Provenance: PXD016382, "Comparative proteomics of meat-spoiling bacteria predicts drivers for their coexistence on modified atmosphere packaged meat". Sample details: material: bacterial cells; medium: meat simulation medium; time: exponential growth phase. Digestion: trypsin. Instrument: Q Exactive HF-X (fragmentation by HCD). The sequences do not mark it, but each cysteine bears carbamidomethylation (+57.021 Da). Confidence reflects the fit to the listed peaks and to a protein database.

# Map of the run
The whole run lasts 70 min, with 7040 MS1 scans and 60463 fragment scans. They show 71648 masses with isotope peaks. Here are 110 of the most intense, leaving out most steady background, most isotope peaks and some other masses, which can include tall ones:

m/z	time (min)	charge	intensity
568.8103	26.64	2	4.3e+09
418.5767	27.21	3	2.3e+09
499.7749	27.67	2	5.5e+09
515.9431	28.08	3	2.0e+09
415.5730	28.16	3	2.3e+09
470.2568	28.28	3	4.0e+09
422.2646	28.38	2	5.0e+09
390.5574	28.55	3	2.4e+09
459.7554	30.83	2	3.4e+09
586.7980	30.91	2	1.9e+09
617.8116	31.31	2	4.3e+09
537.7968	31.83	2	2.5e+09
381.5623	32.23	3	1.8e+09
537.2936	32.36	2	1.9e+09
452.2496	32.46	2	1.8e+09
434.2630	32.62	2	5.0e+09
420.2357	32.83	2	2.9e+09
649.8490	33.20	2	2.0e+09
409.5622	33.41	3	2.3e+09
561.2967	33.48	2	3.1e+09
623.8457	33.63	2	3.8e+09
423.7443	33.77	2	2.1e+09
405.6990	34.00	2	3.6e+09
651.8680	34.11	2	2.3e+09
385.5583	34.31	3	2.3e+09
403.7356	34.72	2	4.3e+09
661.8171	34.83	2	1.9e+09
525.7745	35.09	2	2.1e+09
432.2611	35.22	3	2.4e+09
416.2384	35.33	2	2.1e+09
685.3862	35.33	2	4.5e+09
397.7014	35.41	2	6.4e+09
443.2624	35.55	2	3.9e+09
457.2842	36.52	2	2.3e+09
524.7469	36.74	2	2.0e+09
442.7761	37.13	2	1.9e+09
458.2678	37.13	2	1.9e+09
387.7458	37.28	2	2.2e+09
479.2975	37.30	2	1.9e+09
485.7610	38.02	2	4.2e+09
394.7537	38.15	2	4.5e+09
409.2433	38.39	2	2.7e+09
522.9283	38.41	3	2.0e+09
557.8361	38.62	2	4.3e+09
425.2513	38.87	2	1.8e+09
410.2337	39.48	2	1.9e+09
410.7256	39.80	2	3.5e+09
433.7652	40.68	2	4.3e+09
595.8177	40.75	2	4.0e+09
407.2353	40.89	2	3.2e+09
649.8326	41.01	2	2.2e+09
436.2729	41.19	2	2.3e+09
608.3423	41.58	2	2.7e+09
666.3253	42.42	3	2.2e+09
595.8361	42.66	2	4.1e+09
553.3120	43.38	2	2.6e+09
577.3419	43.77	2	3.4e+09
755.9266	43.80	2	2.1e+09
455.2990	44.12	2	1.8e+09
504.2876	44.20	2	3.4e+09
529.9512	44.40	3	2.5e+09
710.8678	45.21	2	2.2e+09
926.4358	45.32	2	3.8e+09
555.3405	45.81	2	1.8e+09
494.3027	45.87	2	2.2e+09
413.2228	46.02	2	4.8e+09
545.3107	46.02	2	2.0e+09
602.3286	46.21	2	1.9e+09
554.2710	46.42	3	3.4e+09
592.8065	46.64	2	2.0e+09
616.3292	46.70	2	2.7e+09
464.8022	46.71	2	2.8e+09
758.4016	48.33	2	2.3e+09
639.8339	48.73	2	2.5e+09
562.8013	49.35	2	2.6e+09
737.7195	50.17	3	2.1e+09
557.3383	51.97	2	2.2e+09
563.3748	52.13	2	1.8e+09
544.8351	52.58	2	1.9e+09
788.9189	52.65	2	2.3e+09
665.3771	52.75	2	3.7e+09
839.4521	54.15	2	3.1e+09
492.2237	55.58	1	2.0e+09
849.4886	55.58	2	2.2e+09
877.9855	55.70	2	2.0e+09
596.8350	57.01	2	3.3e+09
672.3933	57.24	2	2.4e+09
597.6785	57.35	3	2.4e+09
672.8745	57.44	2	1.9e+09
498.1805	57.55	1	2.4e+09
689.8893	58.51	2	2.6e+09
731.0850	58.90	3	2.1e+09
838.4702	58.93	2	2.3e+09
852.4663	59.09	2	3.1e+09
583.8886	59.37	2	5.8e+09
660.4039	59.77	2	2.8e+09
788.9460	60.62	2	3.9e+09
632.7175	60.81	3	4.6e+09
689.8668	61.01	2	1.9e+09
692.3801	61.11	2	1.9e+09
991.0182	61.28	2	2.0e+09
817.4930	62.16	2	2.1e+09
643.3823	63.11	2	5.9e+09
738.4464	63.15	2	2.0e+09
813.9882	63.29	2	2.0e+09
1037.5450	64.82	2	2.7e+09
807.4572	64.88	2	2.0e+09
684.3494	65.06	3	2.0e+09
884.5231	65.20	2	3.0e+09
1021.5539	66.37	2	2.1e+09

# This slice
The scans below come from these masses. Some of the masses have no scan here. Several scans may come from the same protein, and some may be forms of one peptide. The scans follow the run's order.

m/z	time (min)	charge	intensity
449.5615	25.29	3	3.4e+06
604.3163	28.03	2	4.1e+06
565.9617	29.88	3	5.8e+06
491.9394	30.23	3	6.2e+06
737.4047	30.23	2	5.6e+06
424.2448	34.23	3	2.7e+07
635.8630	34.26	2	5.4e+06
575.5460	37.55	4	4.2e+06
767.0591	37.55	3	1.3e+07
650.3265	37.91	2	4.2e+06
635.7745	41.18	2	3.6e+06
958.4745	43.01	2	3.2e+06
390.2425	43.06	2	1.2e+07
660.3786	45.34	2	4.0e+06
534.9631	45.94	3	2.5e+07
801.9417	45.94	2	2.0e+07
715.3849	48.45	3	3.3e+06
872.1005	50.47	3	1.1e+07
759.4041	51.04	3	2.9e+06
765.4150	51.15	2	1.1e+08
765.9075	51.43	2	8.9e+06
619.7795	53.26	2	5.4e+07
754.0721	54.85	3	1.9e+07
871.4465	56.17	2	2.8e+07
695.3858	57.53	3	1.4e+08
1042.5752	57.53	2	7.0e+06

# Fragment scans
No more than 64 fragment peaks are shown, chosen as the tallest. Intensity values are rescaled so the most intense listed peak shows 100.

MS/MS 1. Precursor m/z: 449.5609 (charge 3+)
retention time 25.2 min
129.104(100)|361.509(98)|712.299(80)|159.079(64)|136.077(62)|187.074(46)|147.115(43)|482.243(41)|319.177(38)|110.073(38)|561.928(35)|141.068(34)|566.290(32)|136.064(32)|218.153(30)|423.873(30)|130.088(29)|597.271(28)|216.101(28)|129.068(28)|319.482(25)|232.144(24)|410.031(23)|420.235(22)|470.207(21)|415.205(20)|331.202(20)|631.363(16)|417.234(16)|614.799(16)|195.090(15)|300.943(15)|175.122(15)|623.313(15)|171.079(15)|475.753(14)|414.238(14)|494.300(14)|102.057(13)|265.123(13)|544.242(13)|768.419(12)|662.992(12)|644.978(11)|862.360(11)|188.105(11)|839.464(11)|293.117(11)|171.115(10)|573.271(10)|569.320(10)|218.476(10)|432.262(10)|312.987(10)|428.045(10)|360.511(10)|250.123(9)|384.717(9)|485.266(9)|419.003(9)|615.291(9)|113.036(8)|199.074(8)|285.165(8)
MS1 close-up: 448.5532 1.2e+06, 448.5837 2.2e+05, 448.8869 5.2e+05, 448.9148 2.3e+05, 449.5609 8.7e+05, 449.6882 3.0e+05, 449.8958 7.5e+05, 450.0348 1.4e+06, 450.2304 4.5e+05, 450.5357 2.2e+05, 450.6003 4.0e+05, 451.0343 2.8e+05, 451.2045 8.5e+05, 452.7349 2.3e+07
Assignments: {"102.06": "imm E", "110.07": "imm H", "129.10": "y1-H2O", "130.09": "y1-NH3", "136.08": "imm Y", "147.12": "y1", "188.11": "a2", "199.07": "b2-NH3", "216.10": "b2", "218.15": "y2", "384.72": "y6^2", "420.24": "y7^2", "475.75": "y8-H2O^2", "494.30": "y4", "566.29": "y9^2", "614.80": "y10-NH3^2", "623.31": "y10^2", "631.36": "y5", "768.42": "y6", "839.46": "y7"}
Best hit: TNYEAHHYIAK (prob. 0.99)
Protein: GNAT family N-acetyltransferase (CNY62_00385, A0A1D2LYJ5)

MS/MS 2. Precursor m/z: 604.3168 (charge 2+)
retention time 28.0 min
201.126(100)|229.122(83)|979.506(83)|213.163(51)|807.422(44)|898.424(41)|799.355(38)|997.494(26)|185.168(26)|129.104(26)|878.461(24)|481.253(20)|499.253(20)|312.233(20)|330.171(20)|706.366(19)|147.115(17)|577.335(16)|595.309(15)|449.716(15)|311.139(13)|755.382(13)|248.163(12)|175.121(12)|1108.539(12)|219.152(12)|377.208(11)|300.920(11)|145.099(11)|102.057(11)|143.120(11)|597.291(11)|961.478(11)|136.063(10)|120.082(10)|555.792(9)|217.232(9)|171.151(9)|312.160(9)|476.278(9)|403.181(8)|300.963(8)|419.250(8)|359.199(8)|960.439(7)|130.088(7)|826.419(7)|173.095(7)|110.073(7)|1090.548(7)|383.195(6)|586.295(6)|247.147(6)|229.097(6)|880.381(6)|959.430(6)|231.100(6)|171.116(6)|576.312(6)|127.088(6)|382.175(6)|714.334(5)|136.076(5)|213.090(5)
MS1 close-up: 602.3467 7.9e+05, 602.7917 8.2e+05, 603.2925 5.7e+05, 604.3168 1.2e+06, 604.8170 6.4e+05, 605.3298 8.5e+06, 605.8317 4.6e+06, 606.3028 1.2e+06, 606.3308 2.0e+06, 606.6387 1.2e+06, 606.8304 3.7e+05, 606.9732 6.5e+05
Assignments: {"102.06": "imm E", "129.10": "y1-H2O", "130.09": "y1-NH3", "145.10": "int. TA-CO", "147.12": "y1", "173.10": "int. TA", "201.13": "a2", "213.09": "int. ET-H2O", "229.12": "b2", "231.10": "int. ET", "248.16": "y2", "312.16": "b3-H2O", "330.17": "b3", "359.20": "y3-H2O", "377.21": "y3", "383.20": "b4-H2O", "476.28": "y4", "481.25": "y9-H2O^2", "577.34": "y5", "595.31": "parent-H2O^2", "706.37": "y6", "714.33": "b7-H2O", "807.42": "y7", "878.46": "y8", "979.51": "y9", "1090.55": "y10-H2O", "1108.54": "y10"}
Best hit: VETATETVETK (prob. 0.99)
Protein: G5 domain-containing protein (CNY62_06125, A0A1D2KGJ2)

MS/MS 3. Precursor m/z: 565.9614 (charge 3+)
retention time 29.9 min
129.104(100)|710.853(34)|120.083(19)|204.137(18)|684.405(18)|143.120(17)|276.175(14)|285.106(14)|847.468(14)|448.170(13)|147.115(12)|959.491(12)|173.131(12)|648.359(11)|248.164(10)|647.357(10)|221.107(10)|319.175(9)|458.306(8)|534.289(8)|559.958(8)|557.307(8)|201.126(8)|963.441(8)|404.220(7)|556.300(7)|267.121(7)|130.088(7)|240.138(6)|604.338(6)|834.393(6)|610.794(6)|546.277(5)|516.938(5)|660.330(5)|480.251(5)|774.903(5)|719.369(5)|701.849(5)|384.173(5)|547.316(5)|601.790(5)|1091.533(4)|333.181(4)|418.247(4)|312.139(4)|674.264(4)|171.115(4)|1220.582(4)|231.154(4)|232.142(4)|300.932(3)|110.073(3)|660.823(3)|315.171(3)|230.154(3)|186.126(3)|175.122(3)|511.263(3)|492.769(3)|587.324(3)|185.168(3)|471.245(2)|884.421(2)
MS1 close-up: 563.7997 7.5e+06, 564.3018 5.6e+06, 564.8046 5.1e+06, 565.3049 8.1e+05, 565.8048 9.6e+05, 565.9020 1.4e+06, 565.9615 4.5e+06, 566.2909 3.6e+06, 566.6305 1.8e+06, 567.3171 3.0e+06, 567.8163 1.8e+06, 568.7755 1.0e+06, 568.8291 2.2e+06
Assignments: {"120.08": "imm F", "129.10": "y1-H2O", "130.09": "y1-NH3", "147.12": "y1", "186.13": "y2-H2O", "204.14": "y2", "276.18": "b2", "315.17": "y3-H2O", "333.18": "y3", "404.22": "y4", "480.25": "b8-H2O^2", "516.94": "y14^3", "546.28": "y10^2", "559.96": "parent-H2O^3", "587.32": "b5-H2O", "601.79": "y11-H2O^2", "604.34": "y6", "610.79": "y11^2", "660.33": "y12^2", "701.85": "y13-H2O^2", "710.85": "y13^2", "719.37": "y7", "774.90": "y14^2", "834.39": "y8", "959.49": "b8-H2O", "963.44": "y9", "1091.53": "y10", "1220.58": "y11"}
Best hit: FKTVEKEDDSLAEGK (prob. 0.99)
Protein: G5 domain-containing protein (CNY62_06125, A0A1D2KGJ2)
Further peaks fit a co-eluting peptide: M(+15.99)HYPEPITK (2+), giving y2 248.16, b2 285.11, b3 448.17, y4 458.31, y6 684.41, y7 847.47

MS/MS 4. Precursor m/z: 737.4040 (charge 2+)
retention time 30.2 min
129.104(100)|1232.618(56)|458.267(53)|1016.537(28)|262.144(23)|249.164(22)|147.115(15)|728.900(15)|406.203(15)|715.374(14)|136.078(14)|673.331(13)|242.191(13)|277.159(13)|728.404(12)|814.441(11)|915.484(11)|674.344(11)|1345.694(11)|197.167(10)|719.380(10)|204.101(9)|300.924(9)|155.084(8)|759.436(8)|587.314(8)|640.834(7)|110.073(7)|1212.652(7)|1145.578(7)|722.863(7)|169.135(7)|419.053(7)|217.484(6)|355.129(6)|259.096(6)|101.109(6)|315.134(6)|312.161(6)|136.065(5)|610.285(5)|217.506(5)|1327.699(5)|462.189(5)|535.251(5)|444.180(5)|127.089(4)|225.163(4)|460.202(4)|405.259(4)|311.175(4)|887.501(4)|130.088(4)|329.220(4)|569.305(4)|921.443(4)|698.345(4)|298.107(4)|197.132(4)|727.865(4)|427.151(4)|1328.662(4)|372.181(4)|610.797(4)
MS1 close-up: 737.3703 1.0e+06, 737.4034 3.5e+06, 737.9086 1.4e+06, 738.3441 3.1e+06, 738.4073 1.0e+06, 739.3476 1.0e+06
Assignments: {"101.11": "a1", "129.10": "y1-H2O", "130.09": "y1-NH3", "147.12": "y1", "169.14": "int. PV-CO", "197.13": "int. PV", "225.16": "b2-NH3", "242.19": "b2", "262.14": "y2", "312.16": "int. PVD", "329.22": "b3", "458.27": "b4", "569.31": "y5-H2O", "587.31": "y5", "698.35": "y6-NH3", "715.37": "y6", "728.40": "parent-H2O^2", "728.90": "parent-NH3^2", "759.44": "b7", "814.44": "y7", "887.50": "b8", "915.48": "y8", "1016.54": "b9", "1145.58": "y10", "1212.65": "b11", "1232.62": "y11", "1327.70": "b12", "1328.66": "y12-NH3", "1345.69": "y12"}
Best hit: KISETTVQEPVDK (prob. 0.99)
Protein: G5 domain-containing protein (CNY62_06125, A0A1D2KGJ2)

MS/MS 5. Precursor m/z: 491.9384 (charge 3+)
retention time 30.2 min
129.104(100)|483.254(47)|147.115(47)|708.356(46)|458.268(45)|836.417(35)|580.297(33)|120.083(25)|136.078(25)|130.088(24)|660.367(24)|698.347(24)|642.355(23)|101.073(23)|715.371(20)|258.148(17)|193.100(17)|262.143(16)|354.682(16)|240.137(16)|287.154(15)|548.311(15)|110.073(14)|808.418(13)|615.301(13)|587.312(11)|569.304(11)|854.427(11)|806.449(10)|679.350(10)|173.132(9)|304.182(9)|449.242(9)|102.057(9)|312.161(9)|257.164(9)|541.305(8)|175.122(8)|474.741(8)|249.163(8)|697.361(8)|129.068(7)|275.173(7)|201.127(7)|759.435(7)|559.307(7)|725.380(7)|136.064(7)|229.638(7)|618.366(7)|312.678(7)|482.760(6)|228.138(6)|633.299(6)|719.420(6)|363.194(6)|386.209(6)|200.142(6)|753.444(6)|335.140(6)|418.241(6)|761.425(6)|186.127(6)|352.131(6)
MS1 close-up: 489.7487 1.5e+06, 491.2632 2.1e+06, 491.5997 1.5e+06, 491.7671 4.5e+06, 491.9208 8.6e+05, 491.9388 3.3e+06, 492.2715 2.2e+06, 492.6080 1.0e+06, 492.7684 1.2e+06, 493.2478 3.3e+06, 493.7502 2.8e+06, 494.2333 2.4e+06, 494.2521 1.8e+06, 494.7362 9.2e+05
Same neutral mass as scan 4, at another charge and at about the same time. Recurring here: scan 4's b4, b7, y1, y2, y5 and y6.
Assignments: {"101.07": "imm Q", "102.06": "imm E", "129.10": "y1-H2O", "130.09": "y1-NH3", "147.12": "y1", "229.64": "b4^2", "262.14": "y2", "312.16": "int. PVD", "449.24": "y8-H2O^2", "458.27": "b4", "541.31": "b5-H2O", "569.30": "y5-H2O", "587.31": "y5", "642.36": "b6-H2O", "660.37": "b6", "697.36": "y6-H2O", "698.35": "y6-NH3", "715.37": "y6", "759.44": "b7"}
Best hit: KISETTVQEPVDK (prob. 0.99)
Protein: G5 domain-containing protein (CNY62_06125, A0A1D2KGJ2)

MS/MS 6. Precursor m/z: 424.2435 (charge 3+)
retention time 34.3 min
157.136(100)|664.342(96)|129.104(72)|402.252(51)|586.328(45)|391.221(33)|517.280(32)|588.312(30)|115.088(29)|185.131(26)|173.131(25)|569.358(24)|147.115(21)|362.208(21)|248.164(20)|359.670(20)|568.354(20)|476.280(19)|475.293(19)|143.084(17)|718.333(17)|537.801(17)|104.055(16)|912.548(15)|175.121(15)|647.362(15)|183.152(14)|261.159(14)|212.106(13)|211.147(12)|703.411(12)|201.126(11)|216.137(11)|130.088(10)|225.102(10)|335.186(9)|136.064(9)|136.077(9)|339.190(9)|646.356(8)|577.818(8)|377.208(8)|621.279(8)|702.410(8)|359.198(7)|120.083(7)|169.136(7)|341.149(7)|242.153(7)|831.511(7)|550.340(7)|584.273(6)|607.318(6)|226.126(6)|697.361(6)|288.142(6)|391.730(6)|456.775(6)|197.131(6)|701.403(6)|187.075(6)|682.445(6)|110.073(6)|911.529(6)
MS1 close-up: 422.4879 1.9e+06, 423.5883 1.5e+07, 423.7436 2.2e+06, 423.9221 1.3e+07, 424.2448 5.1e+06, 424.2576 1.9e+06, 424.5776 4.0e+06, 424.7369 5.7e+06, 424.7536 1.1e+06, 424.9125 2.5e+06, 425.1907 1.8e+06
Assignments: {"129.10": "y1-H2O", "130.09": "y1-NH3", "147.12": "y1", "169.14": "a2", "197.13": "b2", "261.16": "y2", "362.21": "y3", "391.22": "y10^3", "475.29": "y4", "537.80": "y9^2", "577.82": "y10-NH3^2", "586.33": "y10^2", "703.41": "y6", "831.51": "y7"}
Best hit: VPNEKDILTNK (prob. 0.99)
Protein: DUF1775 domain-containing protein (CNY62_04035, A0A1D2KDZ1)

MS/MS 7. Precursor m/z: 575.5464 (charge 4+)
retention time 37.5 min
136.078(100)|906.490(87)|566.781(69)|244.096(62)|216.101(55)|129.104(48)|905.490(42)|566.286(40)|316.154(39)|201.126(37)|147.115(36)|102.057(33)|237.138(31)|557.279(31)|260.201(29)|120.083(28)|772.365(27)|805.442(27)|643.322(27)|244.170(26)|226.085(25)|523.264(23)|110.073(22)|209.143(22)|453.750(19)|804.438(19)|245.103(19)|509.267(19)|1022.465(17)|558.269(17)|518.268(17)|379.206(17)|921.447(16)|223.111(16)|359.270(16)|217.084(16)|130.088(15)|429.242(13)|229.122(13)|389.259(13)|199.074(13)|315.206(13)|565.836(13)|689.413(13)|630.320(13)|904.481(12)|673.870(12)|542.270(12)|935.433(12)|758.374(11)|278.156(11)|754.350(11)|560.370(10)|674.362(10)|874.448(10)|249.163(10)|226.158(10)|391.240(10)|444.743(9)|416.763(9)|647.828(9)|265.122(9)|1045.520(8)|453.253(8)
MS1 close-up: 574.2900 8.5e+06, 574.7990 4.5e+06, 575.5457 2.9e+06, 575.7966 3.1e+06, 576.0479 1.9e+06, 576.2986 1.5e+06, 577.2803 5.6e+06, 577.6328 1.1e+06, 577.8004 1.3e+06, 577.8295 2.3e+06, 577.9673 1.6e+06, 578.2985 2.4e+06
Assignments: {"102.06": "imm E", "110.07": "imm H", "129.10": "y1-H2O", "130.09": "y1-NH3", "136.08": "imm Y", "147.12": "y1", "209.14": "a2", "237.14": "b2", "278.16": "y2", "379.21": "y3", "416.76": "b8^2", "542.27": "y4", "643.32": "y5", "673.87": "b13-H2O^2", "674.36": "b13-NH3^2", "754.35": "y6-H2O", "772.37": "y6", "935.43": "y7", "1022.47": "y8"}
Best hit: HVTVKPAVSQTESYETYTMK (prob. 0.99)
Protein: DUF1775 domain-containing protein (CNY62_04035, A0A1D2KDZ1)

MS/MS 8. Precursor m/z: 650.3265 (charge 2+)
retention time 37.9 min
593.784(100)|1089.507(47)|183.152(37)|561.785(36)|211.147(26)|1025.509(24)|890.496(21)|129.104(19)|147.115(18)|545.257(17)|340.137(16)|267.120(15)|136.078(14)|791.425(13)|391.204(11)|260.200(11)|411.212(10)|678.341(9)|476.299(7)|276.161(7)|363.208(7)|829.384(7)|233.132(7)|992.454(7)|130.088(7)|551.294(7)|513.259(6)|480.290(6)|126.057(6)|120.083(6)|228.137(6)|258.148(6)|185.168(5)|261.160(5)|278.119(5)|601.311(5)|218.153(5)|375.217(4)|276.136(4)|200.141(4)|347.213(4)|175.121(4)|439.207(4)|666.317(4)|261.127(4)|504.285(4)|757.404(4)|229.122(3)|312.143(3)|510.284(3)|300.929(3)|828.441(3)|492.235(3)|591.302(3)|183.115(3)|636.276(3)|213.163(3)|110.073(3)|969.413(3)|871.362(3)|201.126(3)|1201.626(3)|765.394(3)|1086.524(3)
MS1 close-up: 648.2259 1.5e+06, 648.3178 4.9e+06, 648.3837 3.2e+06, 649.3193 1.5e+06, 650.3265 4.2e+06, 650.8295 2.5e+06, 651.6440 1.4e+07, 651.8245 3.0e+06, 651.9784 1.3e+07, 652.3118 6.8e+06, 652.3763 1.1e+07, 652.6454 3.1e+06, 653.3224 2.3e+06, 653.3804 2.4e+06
Assignments: {"129.10": "y1-H2O", "130.09": "y1-NH3", "136.08": "imm Y", "147.12": "y1", "183.15": "a2", "200.14": "y2-H2O", "201.13": "y2-NH3", "211.15": "b2", "218.15": "y2", "233.13": "int. PY-CO", "261.13": "int. PY", "513.26": "y9-CH4SO^2", "545.26": "y9^2", "551.29": "y5", "561.79": "y10-CH4SO^2", "593.78": "y10^2", "636.28": "int. PPYYD", "666.32": "y6", "829.38": "y7", "992.45": "y8", "1025.51": "y9-CH4SO", "1089.51": "y9"}
Best hit: IPPYYDSM(+15.99)VAK (prob. 0.99)
Protein: Biotin carboxylase (accC, A0A1D2KVA8)

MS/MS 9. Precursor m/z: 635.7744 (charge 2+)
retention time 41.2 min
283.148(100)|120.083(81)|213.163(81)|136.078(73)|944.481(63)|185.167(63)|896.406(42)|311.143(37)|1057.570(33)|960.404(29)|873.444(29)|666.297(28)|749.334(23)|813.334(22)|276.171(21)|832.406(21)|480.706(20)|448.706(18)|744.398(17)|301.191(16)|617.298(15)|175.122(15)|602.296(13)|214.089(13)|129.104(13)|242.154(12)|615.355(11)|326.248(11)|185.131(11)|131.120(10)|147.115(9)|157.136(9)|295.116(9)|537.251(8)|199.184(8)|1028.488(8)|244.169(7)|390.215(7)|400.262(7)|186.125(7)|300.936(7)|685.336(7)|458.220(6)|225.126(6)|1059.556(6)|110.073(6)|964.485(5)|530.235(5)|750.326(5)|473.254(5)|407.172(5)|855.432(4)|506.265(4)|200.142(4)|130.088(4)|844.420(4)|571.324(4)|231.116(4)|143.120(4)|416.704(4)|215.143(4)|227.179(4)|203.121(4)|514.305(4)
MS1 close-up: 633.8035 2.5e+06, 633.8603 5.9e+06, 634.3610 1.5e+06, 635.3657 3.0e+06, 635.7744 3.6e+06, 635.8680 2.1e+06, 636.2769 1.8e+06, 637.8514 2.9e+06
Assignments: {"120.08": "imm F", "136.08": "imm Y", "175.12": "y1", "276.17": "y2", "283.15": "a2", "311.14": "b2", "390.22": "y3", "407.17": "y6^2", "448.71": "y7-CH4SO^2", "473.25": "y4-CH4SO", "480.71": "y7^2", "537.25": "y4", "602.30": "y5-CH4SO", "666.30": "y5", "749.33": "y6-CH4SO", "813.33": "y6", "896.41": "y7-CH4SO", "960.40": "y7"}
Best hit: FYFM(+15.99)EM(+15.99)NTR (prob. 0.99)
Protein: Biotin carboxylase (accC, A0A1D2KVA8)
Further peaks fit a co-eluting peptide: VLIAEETNVGPK (2+), giving y1 147.12, b2 213.16, y2 244.17, y3 301.19, b3 326.25, y4 400.26, y5 514.31, y6 615.36, y7 744.40, y8 873.44, y9 944.48, y10 1057.57

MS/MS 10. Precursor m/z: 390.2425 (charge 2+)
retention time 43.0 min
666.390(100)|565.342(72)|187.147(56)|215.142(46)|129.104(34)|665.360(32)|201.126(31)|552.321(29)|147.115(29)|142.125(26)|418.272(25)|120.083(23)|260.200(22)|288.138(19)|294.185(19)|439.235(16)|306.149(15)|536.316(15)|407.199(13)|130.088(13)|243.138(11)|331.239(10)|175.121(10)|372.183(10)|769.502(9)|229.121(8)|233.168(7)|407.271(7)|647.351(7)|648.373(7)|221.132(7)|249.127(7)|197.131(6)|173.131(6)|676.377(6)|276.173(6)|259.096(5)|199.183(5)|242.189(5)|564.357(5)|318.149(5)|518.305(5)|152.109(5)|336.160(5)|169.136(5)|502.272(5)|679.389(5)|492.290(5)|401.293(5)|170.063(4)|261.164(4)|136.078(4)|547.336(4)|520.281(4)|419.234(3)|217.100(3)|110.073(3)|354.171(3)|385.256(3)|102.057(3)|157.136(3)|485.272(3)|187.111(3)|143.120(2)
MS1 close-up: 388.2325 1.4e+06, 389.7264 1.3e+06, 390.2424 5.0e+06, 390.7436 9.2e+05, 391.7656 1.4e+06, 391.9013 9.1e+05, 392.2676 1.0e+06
Assignments: {"120.08": "imm F", "129.10": "y1-H2O", "130.09": "y1-NH3", "147.12": "y1", "187.15": "a2", "197.13": "b2-H2O", "201.13": "y4-NH3^2", "215.14": "b2", "221.13": "int. TF-CO", "242.19": "y2-H2O", "249.13": "int. TF", "260.20": "y2", "288.14": "int. FSA-H2O", "306.15": "int. FSA", "318.15": "int. TFS-H2O", "331.24": "y3", "336.16": "int. TFS", "407.20": "int. TFSA", "418.27": "y4", "419.23": "int. FSAI", "492.29": "a5", "502.27": "b5-H2O", "520.28": "b5", "547.34": "y5-H2O", "565.34": "y5", "666.39": "y6"}
Best hit: ITFSAIK (prob. 0.99)
Protein: G5 domain-containing protein (CNY62_06125, A0A1D2KGJ2)

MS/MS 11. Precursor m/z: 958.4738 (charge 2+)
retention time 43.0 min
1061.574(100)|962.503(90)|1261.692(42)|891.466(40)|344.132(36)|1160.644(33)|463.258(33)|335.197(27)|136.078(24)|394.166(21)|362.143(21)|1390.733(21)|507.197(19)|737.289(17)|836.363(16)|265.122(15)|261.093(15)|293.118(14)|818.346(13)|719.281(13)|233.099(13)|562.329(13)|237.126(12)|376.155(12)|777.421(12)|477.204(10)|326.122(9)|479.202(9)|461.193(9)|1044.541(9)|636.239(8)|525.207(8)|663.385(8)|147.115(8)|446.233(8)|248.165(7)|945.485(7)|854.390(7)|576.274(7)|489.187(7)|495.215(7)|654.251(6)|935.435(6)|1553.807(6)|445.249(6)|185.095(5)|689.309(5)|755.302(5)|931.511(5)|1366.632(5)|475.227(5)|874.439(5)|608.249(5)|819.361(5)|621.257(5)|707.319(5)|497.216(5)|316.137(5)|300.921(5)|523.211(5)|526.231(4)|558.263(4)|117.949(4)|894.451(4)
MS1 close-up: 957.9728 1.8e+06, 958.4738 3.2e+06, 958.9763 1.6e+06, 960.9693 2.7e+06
Assignments: {"136.08": "imm Y", "147.12": "y1", "233.10": "a2", "237.13": "int. TY-CO", "248.17": "y2", "261.09": "b2", "265.12": "int. TY", "293.12": "int. YE", "335.20": "y3", "344.13": "b3-H2O", "362.14": "b3", "376.16": "int. TYE-H2O", "394.17": "int. TYE", "445.25": "y4-H2O", "446.23": "y8^2", "463.26": "y4", "495.22": "int. TYET", "497.22": "a4", "507.20": "b4-H2O", "525.21": "b4", "562.33": "y5", "636.24": "b5-H2O", "654.25": "b5", "737.29": "b6-H2O", "755.30": "b6", "777.42": "y7", "836.36": "b7-H2O", "874.44": "y8-NH3", "891.47": "y8", "935.44": "b8-H2O", "945.49": "y9-NH3", "962.50": "y9", "1044.54": "y10-NH3", "1061.57": "y10", "1160.64": "y11", "1261.69": "y12", "1390.73": "y13", "1553.81": "y14"}
Best hit: EMTYETVVANNTVQSTK isolated at M+1 (prob. 0.99)
Protein: G5 domain-containing protein (CNY62_06125, A0A1D2KGJ2)

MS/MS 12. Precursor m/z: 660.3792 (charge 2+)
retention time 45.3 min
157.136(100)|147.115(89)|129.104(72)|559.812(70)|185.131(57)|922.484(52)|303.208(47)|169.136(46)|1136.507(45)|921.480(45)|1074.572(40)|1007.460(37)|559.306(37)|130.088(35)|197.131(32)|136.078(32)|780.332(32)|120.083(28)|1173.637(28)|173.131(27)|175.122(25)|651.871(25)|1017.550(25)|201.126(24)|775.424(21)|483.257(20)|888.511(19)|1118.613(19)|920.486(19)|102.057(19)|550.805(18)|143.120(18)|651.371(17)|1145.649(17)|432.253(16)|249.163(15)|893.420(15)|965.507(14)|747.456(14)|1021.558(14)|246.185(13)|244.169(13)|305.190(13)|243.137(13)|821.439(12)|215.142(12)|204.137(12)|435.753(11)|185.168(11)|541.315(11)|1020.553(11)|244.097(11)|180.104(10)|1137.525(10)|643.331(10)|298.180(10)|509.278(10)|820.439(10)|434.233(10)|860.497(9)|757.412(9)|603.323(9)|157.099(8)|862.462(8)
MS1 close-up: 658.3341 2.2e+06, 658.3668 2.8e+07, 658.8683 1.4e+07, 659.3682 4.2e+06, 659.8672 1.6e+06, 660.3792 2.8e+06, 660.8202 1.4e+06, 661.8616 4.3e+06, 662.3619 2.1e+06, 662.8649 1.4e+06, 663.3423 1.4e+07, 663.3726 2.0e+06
Assignments: {"102.06": "imm E", "120.08": "imm F", "129.10": "y1-H2O", "130.09": "y1-NH3", "147.12": "y1", "246.19": "y2", "303.21": "y3", "432.25": "y4", "435.75": "b8-H2O^2", "509.28": "b9^2", "541.32": "b5", "651.37": "parent-H2O^2", "651.87": "parent-NH3^2", "757.41": "b7-H2O", "775.42": "b7", "888.51": "b8", "1017.55": "b9", "1074.57": "b10", "1145.65": "y11-H2O", "1173.64": "b11"}
Best hit: RALAEFSIEGVK (prob. 0.99)
Protein: Biotin carboxylase (accC, A0A1D2KVA8)

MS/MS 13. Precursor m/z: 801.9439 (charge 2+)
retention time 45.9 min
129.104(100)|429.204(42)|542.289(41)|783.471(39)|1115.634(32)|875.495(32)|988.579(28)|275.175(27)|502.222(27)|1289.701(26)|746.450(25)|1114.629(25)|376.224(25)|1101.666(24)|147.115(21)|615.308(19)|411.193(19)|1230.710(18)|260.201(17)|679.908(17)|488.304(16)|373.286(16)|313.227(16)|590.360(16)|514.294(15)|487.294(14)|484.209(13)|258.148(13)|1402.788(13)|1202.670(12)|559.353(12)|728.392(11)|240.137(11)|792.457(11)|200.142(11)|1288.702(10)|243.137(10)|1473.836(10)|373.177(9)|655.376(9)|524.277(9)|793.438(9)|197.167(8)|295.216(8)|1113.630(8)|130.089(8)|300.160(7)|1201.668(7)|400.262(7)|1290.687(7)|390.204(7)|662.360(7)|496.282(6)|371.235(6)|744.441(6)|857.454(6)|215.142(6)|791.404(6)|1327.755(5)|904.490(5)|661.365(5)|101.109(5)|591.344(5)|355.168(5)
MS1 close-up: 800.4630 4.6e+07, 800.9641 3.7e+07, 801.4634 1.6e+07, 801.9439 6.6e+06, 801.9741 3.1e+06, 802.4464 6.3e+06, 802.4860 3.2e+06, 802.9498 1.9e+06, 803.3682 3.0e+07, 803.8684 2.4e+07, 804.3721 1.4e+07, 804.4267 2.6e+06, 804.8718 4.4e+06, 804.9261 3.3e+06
Assignments: {"101.11": "imm K", "129.10": "y1-H2O", "130.09": "y1-NH3", "147.12": "y1", "258.15": "y2-NH3", "275.18": "y2", "300.16": "int. IEG", "355.17": "b3-H2O", "371.24": "int. KEL", "373.18": "b3", "376.22": "y3", "484.21": "b4-H2O", "502.22": "b4", "590.36": "y5", "615.31": "b5", "679.91": "y12^2", "728.39": "b6", "746.45": "y7", "793.44": "parent-NH3^2", "875.50": "y8", "988.58": "y9", "1101.67": "y10", "1230.71": "y11"}
Best hit: DEKELIEGVTITQK (prob. 0.99)
Protein: Biotin carboxylase (accC, A0A1D2KVA8)

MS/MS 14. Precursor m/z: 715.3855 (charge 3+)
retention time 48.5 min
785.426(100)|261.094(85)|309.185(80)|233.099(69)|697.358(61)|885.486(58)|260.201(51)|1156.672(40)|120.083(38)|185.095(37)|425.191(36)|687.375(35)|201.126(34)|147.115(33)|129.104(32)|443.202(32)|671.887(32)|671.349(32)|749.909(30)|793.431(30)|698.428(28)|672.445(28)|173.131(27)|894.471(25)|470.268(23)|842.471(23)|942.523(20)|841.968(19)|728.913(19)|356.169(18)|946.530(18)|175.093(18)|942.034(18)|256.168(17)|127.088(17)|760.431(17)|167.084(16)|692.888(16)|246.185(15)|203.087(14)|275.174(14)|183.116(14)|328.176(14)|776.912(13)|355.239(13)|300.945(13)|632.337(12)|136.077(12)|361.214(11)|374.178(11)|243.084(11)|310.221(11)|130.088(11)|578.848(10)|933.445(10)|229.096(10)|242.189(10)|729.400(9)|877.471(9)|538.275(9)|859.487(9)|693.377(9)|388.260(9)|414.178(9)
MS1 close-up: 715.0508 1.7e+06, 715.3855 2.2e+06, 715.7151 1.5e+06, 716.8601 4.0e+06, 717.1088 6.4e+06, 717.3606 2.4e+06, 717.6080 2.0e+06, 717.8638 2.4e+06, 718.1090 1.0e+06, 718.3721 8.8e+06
Assignments: {"129.10": "y1-H2O", "130.09": "y1-NH3", "147.12": "y1", "173.13": "int. IS-CO", "183.12": "int. IS-H2O", "201.13": "int. IS", "229.10": "int. NN", "233.10": "a2", "242.19": "y2-H2O", "243.08": "b2-H2O", "260.20": "y2", "261.09": "b2", "356.17": "b3-H2O", "374.18": "b3", "414.18": "int. ANNN", "443.20": "b4-H2O", "578.85": "y10^2", "632.34": "y5", "692.89": "y12^2", "749.91": "y13^2", "760.43": "y6", "776.91": "y14-NH3^2", "785.43": "y14^2", "841.97": "y15^2", "842.47": "y7-NH3", "885.49": "y16^2", "942.03": "y17^2", "946.53": "y8", "1156.67": "y10"}
Best hit: EMISIANNNPLSVKQEDLK isolated at M+1 (prob. 0.99)
Protein: Biotin carboxylase (accC, A0A1D2KVA8)

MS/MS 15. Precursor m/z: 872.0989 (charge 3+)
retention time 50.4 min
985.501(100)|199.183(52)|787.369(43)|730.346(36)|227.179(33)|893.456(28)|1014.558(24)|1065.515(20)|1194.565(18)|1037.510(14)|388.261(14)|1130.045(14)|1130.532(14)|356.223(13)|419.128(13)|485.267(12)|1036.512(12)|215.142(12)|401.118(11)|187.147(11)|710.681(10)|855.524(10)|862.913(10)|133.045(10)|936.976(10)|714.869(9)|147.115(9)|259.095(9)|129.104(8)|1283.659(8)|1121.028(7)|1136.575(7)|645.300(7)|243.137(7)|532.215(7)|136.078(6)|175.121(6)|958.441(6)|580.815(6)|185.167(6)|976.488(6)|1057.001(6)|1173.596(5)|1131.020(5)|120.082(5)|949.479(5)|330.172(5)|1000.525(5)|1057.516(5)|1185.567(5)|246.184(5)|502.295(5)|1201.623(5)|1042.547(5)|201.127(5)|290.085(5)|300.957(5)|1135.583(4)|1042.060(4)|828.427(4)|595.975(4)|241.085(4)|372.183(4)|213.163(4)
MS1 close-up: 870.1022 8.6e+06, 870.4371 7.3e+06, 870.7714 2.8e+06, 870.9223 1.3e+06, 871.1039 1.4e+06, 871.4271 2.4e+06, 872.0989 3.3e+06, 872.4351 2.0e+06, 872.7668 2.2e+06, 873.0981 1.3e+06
Assignments: {"129.10": "y1-H2O", "133.05": "imm C(cam)", "147.12": "y1", "199.18": "a2", "215.14": "int. IE-CO", "227.18": "b2", "241.09": "int. EE-H2O", "243.14": "int. IE", "246.18": "y2", "259.10": "int. EE", "290.09": "int. EC", "356.22": "b3", "372.18": "int. IEE", "388.26": "y4", "401.12": "int. EEC-H2O", "419.13": "int. EEC", "485.27": "b4", "532.22": "int. IEEC", "580.82": "y11^2", "645.30": "b5", "893.46": "y17^2", "936.98": "y18^2", "976.49": "y19-H2O^2", "985.50": "y19^2", "1057.00": "y20-NH3^2", "1065.52": "y20^2", "1121.03": "y21-H2O^2", "1130.05": "y21^2", "1194.57": "y22^2"}
Best hit: LIEECPSPALNDDLRAEMGDAAVK (prob. 0.90)
Protein: Biotin carboxylase (accC, A0A1D2KVA8)

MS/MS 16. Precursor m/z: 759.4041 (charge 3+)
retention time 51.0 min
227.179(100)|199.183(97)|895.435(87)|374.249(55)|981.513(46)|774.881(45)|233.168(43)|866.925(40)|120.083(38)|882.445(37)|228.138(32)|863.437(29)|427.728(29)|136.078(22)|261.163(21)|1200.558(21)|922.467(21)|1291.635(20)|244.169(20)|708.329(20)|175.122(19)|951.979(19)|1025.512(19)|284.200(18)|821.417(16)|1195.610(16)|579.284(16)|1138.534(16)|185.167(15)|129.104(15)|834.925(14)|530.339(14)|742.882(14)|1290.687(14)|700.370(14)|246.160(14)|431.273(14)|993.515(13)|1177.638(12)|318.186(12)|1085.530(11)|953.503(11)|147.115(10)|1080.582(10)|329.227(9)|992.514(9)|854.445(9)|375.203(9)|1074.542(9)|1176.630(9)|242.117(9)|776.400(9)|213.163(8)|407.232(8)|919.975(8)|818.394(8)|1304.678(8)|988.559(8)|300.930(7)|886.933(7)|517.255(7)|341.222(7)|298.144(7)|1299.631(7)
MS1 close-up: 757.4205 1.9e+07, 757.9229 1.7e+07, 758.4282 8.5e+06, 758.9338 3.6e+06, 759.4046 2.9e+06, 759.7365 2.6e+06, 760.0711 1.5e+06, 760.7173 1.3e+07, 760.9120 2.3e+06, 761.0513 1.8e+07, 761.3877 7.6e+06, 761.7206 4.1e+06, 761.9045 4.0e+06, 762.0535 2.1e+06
Assignments: {"120.08": "imm F", "175.12": "y1", "199.18": "a2", "227.18": "b2", "233.17": "int. IF-CO", "242.12": "int. GPS", "246.16": "y2", "261.16": "int. IF", "298.14": "int. PEA", "318.19": "int. FIG", "374.25": "b3", "375.20": "y3", "431.27": "int. IFIG", "742.88": "y14-CH4SO^2", "774.88": "y14^2", "776.40": "y7", "818.39": "y15^2", "834.93": "y16-CH4SO^2", "863.44": "y17-CH4SO^2", "866.93": "y16^2", "895.44": "y17^2", "919.98": "y18-CH4SO^2", "951.98": "y18^2", "993.52": "y19-CH4SO^2", "1025.51": "y19^2", "1138.53": "y10"}
Best hit: LIFIGPSPEAISQM(+15.99)GTKDEAR (prob. 0.99)
Protein: Biotin carboxylase (accC, A0A1D2KVA8)

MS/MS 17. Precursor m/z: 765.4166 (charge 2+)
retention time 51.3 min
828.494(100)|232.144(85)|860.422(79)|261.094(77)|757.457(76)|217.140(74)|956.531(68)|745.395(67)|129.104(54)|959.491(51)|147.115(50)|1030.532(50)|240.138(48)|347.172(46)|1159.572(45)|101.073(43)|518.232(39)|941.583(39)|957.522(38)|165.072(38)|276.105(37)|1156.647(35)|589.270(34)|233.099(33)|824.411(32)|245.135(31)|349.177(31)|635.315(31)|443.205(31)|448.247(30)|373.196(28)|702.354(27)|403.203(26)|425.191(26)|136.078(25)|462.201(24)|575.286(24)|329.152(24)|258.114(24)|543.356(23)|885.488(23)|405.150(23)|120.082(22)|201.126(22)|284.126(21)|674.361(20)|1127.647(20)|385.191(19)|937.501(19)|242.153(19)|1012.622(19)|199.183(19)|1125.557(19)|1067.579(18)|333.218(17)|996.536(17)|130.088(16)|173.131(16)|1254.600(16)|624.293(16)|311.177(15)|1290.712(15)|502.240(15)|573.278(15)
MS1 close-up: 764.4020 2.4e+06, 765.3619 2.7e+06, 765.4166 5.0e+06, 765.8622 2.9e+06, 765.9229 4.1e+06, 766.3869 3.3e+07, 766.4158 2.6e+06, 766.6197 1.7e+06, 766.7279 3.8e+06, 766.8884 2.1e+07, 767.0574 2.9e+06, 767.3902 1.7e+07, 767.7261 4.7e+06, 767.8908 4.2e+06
Assignments: {"129.10": "y1-H2O", "130.09": "y1-NH3", "147.12": "y1", "233.10": "a2", "261.09": "b2", "333.22": "y3", "443.21": "b4-H2O", "543.36": "y5", "885.49": "y8", "956.53": "y9", "1156.65": "y11"}
Best hit: EMISIANNNPLSVK (prob. 0.99)
Protein: Biotin carboxylase (accC, A0A1D2KVA8)

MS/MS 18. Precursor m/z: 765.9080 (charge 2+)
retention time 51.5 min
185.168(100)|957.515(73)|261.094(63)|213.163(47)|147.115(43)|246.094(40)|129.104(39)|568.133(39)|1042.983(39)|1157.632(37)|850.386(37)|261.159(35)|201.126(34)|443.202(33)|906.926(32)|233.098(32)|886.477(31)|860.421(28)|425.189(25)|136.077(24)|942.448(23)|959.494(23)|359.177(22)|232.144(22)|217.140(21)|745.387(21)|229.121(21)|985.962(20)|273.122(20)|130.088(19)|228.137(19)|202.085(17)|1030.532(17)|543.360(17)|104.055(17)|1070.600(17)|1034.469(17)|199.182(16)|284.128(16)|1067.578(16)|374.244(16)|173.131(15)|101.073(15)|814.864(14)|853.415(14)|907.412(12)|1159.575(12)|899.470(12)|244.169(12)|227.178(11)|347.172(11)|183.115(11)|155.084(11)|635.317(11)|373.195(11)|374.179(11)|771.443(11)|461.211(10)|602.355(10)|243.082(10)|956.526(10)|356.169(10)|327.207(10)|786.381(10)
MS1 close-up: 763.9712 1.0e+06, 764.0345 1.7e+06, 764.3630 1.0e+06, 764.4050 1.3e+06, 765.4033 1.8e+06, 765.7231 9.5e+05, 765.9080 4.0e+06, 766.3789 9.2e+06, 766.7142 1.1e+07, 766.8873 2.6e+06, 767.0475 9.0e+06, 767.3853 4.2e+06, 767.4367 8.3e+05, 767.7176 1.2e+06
Compared with scan 17, the neutral mass is about 0.98 Da heavier. Shared peaks include scan 17's b2, y1 and y5. Moved by the same mass: scan 17's y8 to 886.48, y9 to 957.52, y11 to 1157.63.
Assignments: {"104.06": "imm M", "129.10": "y1-H2O", "130.09": "y1-NH3", "147.12": "y1", "233.10": "a2", "243.08": "b2-H2O", "261.09": "b2", "356.17": "b3-H2O", "374.18": "b3", "443.20": "b4-H2O", "461.21": "b4", "543.36": "y5", "771.44": "y7", "886.48": "y8", "957.52": "y9", "1070.60": "y10", "1157.63": "y11"}
Best hit: EMISIAN(+0.98)NNPLSVK (prob. 0.90); or EMISIANN(+0.98)NPLSVK (prob. 0.05)
Protein: Biotin carboxylase (accC, A0A1D2KVA8)

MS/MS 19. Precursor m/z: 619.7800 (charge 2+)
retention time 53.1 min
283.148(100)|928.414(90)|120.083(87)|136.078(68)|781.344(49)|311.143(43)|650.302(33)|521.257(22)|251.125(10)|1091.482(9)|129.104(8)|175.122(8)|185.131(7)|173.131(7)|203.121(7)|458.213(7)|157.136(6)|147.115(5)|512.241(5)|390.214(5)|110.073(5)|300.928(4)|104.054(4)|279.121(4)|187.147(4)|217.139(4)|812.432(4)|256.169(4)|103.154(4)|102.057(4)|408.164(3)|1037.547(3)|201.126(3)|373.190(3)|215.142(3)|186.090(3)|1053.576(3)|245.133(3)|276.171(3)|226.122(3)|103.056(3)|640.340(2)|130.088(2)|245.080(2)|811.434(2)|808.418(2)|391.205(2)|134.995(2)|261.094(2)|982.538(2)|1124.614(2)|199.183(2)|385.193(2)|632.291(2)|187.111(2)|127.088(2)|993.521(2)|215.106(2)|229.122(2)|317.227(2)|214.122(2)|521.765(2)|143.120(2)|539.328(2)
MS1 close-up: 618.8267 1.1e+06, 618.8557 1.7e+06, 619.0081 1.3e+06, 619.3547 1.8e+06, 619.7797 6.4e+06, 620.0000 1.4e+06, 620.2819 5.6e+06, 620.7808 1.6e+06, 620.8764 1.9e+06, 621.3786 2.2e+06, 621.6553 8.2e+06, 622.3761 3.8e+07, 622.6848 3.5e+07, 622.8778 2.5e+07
Relative to scan 9, the neutral mass is about 31.99 Da lighter. Shared peaks include scan 9's b2, y1, y2 and y3. Shifted by that mass: that scan's y6 to 781.34, y7 to 928.41.
Assignments: {"102.06": "imm E", "104.05": "imm M", "120.08": "imm F", "136.08": "imm Y", "175.12": "y1", "251.13": "int. FM-CO", "261.09": "int. ME", "276.17": "y2", "279.12": "int. FM", "283.15": "a2", "311.14": "b2", "373.19": "y3-NH3", "390.21": "y3", "408.16": "int. FME", "458.21": "b3", "521.26": "y4", "632.29": "y5-H2O", "650.30": "y5", "781.34": "y6", "928.41": "y7", "1091.48": "y8"}
Best hit: FYFMEMNTR (prob. 0.99)
Protein: Biotin carboxylase (accC, A0A1D2KVA8)

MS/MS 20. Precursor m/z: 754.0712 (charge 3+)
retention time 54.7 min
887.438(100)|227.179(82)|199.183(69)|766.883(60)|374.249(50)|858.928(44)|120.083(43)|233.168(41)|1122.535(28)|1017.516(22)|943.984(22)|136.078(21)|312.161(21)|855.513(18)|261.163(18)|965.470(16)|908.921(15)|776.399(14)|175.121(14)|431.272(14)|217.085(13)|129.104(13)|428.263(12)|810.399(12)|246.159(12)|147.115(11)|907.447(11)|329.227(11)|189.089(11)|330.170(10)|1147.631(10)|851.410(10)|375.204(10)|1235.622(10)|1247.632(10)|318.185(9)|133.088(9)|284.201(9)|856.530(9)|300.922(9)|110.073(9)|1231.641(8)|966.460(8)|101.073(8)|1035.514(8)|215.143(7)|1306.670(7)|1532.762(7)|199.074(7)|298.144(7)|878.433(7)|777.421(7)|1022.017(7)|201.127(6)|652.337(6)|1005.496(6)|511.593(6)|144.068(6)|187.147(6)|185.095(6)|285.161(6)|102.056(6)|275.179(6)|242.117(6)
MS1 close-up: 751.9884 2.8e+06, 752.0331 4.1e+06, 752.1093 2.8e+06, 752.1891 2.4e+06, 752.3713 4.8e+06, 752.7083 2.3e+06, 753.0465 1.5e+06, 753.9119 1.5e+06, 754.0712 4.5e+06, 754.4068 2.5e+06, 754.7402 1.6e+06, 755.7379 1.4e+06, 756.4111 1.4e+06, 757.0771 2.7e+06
Relative to scan 16, this peptide measures about 16.00 Da lighter. Recurring here: scan 16's b2, b3, y1, y2, y3 and y7. Shifted by that mass, divided by the ion's charge: that scan's y10 to 1122.54, y14^2 to 766.88, y15^2 to 810.40, y16^2 to 858.93, y17^2 to 887.44.
Assignments: {"101.07": "imm Q", "102.06": "imm E", "120.08": "imm F", "175.12": "y1", "185.10": "int. PS", "199.18": "a2", "201.13": "int. IS", "227.18": "b2", "233.17": "int. IF-CO", "242.12": "int. GPS", "246.16": "y2", "261.16": "int. IF", "298.14": "int. PEA", "318.19": "int. FIG", "374.25": "b3", "375.20": "y3", "431.27": "int. IFIG", "766.88": "y14^2", "776.40": "y7", "810.40": "y15^2", "858.93": "y16^2", "878.43": "y17-H2O^2", "887.44": "y17^2", "907.45": "y8", "943.98": "y18^2", "1017.52": "y19^2", "1122.54": "y10", "1235.62": "y11", "1306.67": "y12", "1532.76": "y14"}
Best hit: LIFIGPSPEAISQMGTKDEAR (prob. 0.99)
Protein: Biotin carboxylase (accC, A0A1D2KVA8)

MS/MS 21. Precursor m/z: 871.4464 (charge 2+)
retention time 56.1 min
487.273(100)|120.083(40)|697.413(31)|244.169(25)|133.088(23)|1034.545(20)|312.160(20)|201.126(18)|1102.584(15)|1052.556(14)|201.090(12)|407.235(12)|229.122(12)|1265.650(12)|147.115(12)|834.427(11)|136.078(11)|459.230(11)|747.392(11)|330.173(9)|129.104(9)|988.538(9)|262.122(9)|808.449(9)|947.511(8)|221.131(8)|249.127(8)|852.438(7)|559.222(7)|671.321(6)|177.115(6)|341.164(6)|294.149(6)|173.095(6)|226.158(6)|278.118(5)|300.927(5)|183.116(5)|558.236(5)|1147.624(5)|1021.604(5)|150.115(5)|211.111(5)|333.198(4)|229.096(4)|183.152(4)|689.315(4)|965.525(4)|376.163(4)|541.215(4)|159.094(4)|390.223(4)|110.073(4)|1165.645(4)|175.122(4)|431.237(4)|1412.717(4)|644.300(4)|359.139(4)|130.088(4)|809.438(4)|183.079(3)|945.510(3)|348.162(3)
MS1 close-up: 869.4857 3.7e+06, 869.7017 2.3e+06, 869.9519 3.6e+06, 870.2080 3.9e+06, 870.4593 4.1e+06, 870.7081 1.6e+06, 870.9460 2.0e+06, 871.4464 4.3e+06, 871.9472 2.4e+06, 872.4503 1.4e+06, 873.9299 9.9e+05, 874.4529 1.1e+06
Assignments: {"120.08": "imm F", "129.10": "y1-H2O", "130.09": "y1-NH3", "136.08": "imm Y", "147.12": "y1", "159.09": "imm W", "201.13": "a2", "211.11": "b2-H2O", "221.13": "int. TF-CO", "229.12": "b2", "249.13": "int. TF", "278.12": "int. YN", "312.16": "b3-H2O", "330.17": "b3", "333.20": "y2", "341.16": "int. PGW", "390.22": "y3", "459.23": "b4-H2O", "487.27": "y4", "697.41": "y6", "808.45": "y7-NH3", "988.54": "y8", "1102.58": "y9", "1265.65": "y10", "1412.72": "y11"}
Best hit: EVTFYNYQPIPGWK (prob. 0.99)
Protein: DUF1775 domain-containing protein (CNY62_04035, A0A1D2KDZ1)

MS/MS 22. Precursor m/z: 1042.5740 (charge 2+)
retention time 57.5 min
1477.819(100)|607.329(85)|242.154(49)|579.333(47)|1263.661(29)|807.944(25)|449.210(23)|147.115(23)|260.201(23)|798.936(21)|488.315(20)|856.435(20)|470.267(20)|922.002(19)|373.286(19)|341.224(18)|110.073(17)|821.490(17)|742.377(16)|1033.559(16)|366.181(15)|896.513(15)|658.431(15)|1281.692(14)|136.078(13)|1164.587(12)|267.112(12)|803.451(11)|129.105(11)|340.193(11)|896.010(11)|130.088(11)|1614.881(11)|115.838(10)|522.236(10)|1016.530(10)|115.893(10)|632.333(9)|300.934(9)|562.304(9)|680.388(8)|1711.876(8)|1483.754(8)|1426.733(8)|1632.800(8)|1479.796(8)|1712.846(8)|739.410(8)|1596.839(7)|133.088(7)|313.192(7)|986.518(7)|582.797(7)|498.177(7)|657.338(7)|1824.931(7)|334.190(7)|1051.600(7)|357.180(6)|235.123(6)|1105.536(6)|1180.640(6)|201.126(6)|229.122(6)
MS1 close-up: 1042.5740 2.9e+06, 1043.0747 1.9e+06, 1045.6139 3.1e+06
Assignments: {"110.07": "imm H", "129.11": "y1-H2O", "130.09": "y1-NH3", "136.08": "imm Y", "147.12": "y1", "201.13": "int. VT", "229.12": "int. VE", "235.12": "int. HP", "242.15": "b2", "260.20": "y2", "267.11": "int. EH", "334.19": "int. HPV", "341.22": "b3", "357.18": "int. QVE", "366.18": "int. VEH", "373.29": "y3", "449.21": "int. YGID", "470.27": "b4", "488.32": "y4", "579.33": "a5", "582.80": "b10^2", "607.33": "b5", "632.33": "b11^2", "657.34": "int. PVTEMV", "739.41": "y13^2", "742.38": "b13^2", "798.94": "y14-H2O^2", "803.45": "b7", "807.94": "y14^2", "821.49": "y7", "856.44": "b15^2", "922.00": "y16^2", "1033.56": "parent-H2O^2", "1051.60": "y9", "1164.59": "b10", "1180.64": "y10", "1263.66": "b11", "1281.69": "y11", "1426.73": "b12", "1477.82": "y13", "1483.75": "b13", "1596.84": "b14", "1614.88": "y14", "1711.88": "b15"}
Best hit: IQVEHPVTEMVYGIDLIK (prob. 0.99)
Protein: Biotin carboxylase (accC, A0A1D2KVA8)

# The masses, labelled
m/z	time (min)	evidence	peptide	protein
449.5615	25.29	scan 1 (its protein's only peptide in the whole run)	TNYEAHHYIAK	GNAT family N-acetyltransferase (A0A1D2LYJ5) (rests on one peptide)
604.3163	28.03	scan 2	VETATETVETK	G5 domain-containing protein (A0A1D2KGJ2)
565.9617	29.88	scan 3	FKTVEKEDDSLAEGK	G5 domain-containing protein (A0A1D2KGJ2)
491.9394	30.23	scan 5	KISETTVQEPVDK	G5 domain-containing protein (A0A1D2KGJ2)
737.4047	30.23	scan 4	KISETTVQEPVDK	G5 domain-containing protein (A0A1D2KGJ2)
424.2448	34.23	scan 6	VPNEKDILTNK	DUF1775 domain-containing protein (A0A1D2KDZ1)
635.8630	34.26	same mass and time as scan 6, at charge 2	VPNEKDILTNK	DUF1775 domain-containing protein (A0A1D2KDZ1)
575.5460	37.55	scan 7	HVTVKPAVSQTESYETYTMK	DUF1775 domain-containing protein (A0A1D2KDZ1)
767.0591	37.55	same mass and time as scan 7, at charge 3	HVTVKPAVSQTESYETYTMK	DUF1775 domain-containing protein (A0A1D2KDZ1)
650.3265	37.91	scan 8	IPPYYDSM(+15.99)VAK	accC
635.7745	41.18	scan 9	FYFM(+15.99)EM(+15.99)NTR	accC
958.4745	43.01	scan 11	EMTYETVVANNTVQSTK isolated at M+1	G5 domain-containing protein (A0A1D2KGJ2)
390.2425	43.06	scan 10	ITFSAIK	G5 domain-containing protein (A0A1D2KGJ2)
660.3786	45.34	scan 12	RALAEFSIEGVK	accC
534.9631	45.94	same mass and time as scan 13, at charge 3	DEKELIEGVTITQK	accC
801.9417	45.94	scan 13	DEKELIEGVTITQK	accC
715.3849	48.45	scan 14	EMISIANNNPLSVKQEDLK isolated at M+1	accC
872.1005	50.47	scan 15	LIEECPSPALNDDLRAEMGDAAVK	accC
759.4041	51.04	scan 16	LIFIGPSPEAISQM(+15.99)GTKDEAR	accC
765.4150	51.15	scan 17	EMISIANNNPLSVK	accC
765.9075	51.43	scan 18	EMISIAN(+0.98)NNPLSVK (site uncertain)	accC
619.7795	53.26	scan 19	FYFMEMNTR	accC
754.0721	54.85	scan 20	LIFIGPSPEAISQMGTKDEAR	accC
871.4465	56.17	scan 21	EVTFYNYQPIPGWK	DUF1775 domain-containing protein (A0A1D2KDZ1)
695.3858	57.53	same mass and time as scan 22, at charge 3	IQVEHPVTEMVYGIDLIK	accC
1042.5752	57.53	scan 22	IQVEHPVTEMVYGIDLIK	accC

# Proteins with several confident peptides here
- Scans 2, 3, 4, 5, 10 and 11: 5 peptides of G5 domain-containing protein (CNY62_06125, A0A1D2KGJ2). These scans cover residues 74-80, 131-145, 158-187 and 217-227 of its 325 residues.
- Scans 6, 7 and 21: 3 peptides of DUF1775 domain-containing protein (CNY62_04035, A0A1D2KDZ1). These scans cover residues 24-54 and 62-75 of its 208 residues.
- Scans 8, 9, 12, 13, 14, 15, 16, 17, 18, 19, 20 and 22: 9 peptides of Biotin carboxylase (accC, A0A1D2KVA8). These scans cover residues 100-120, 173-186, 238-261, 285-330, 379-389 and 406-417 of its 452 residues.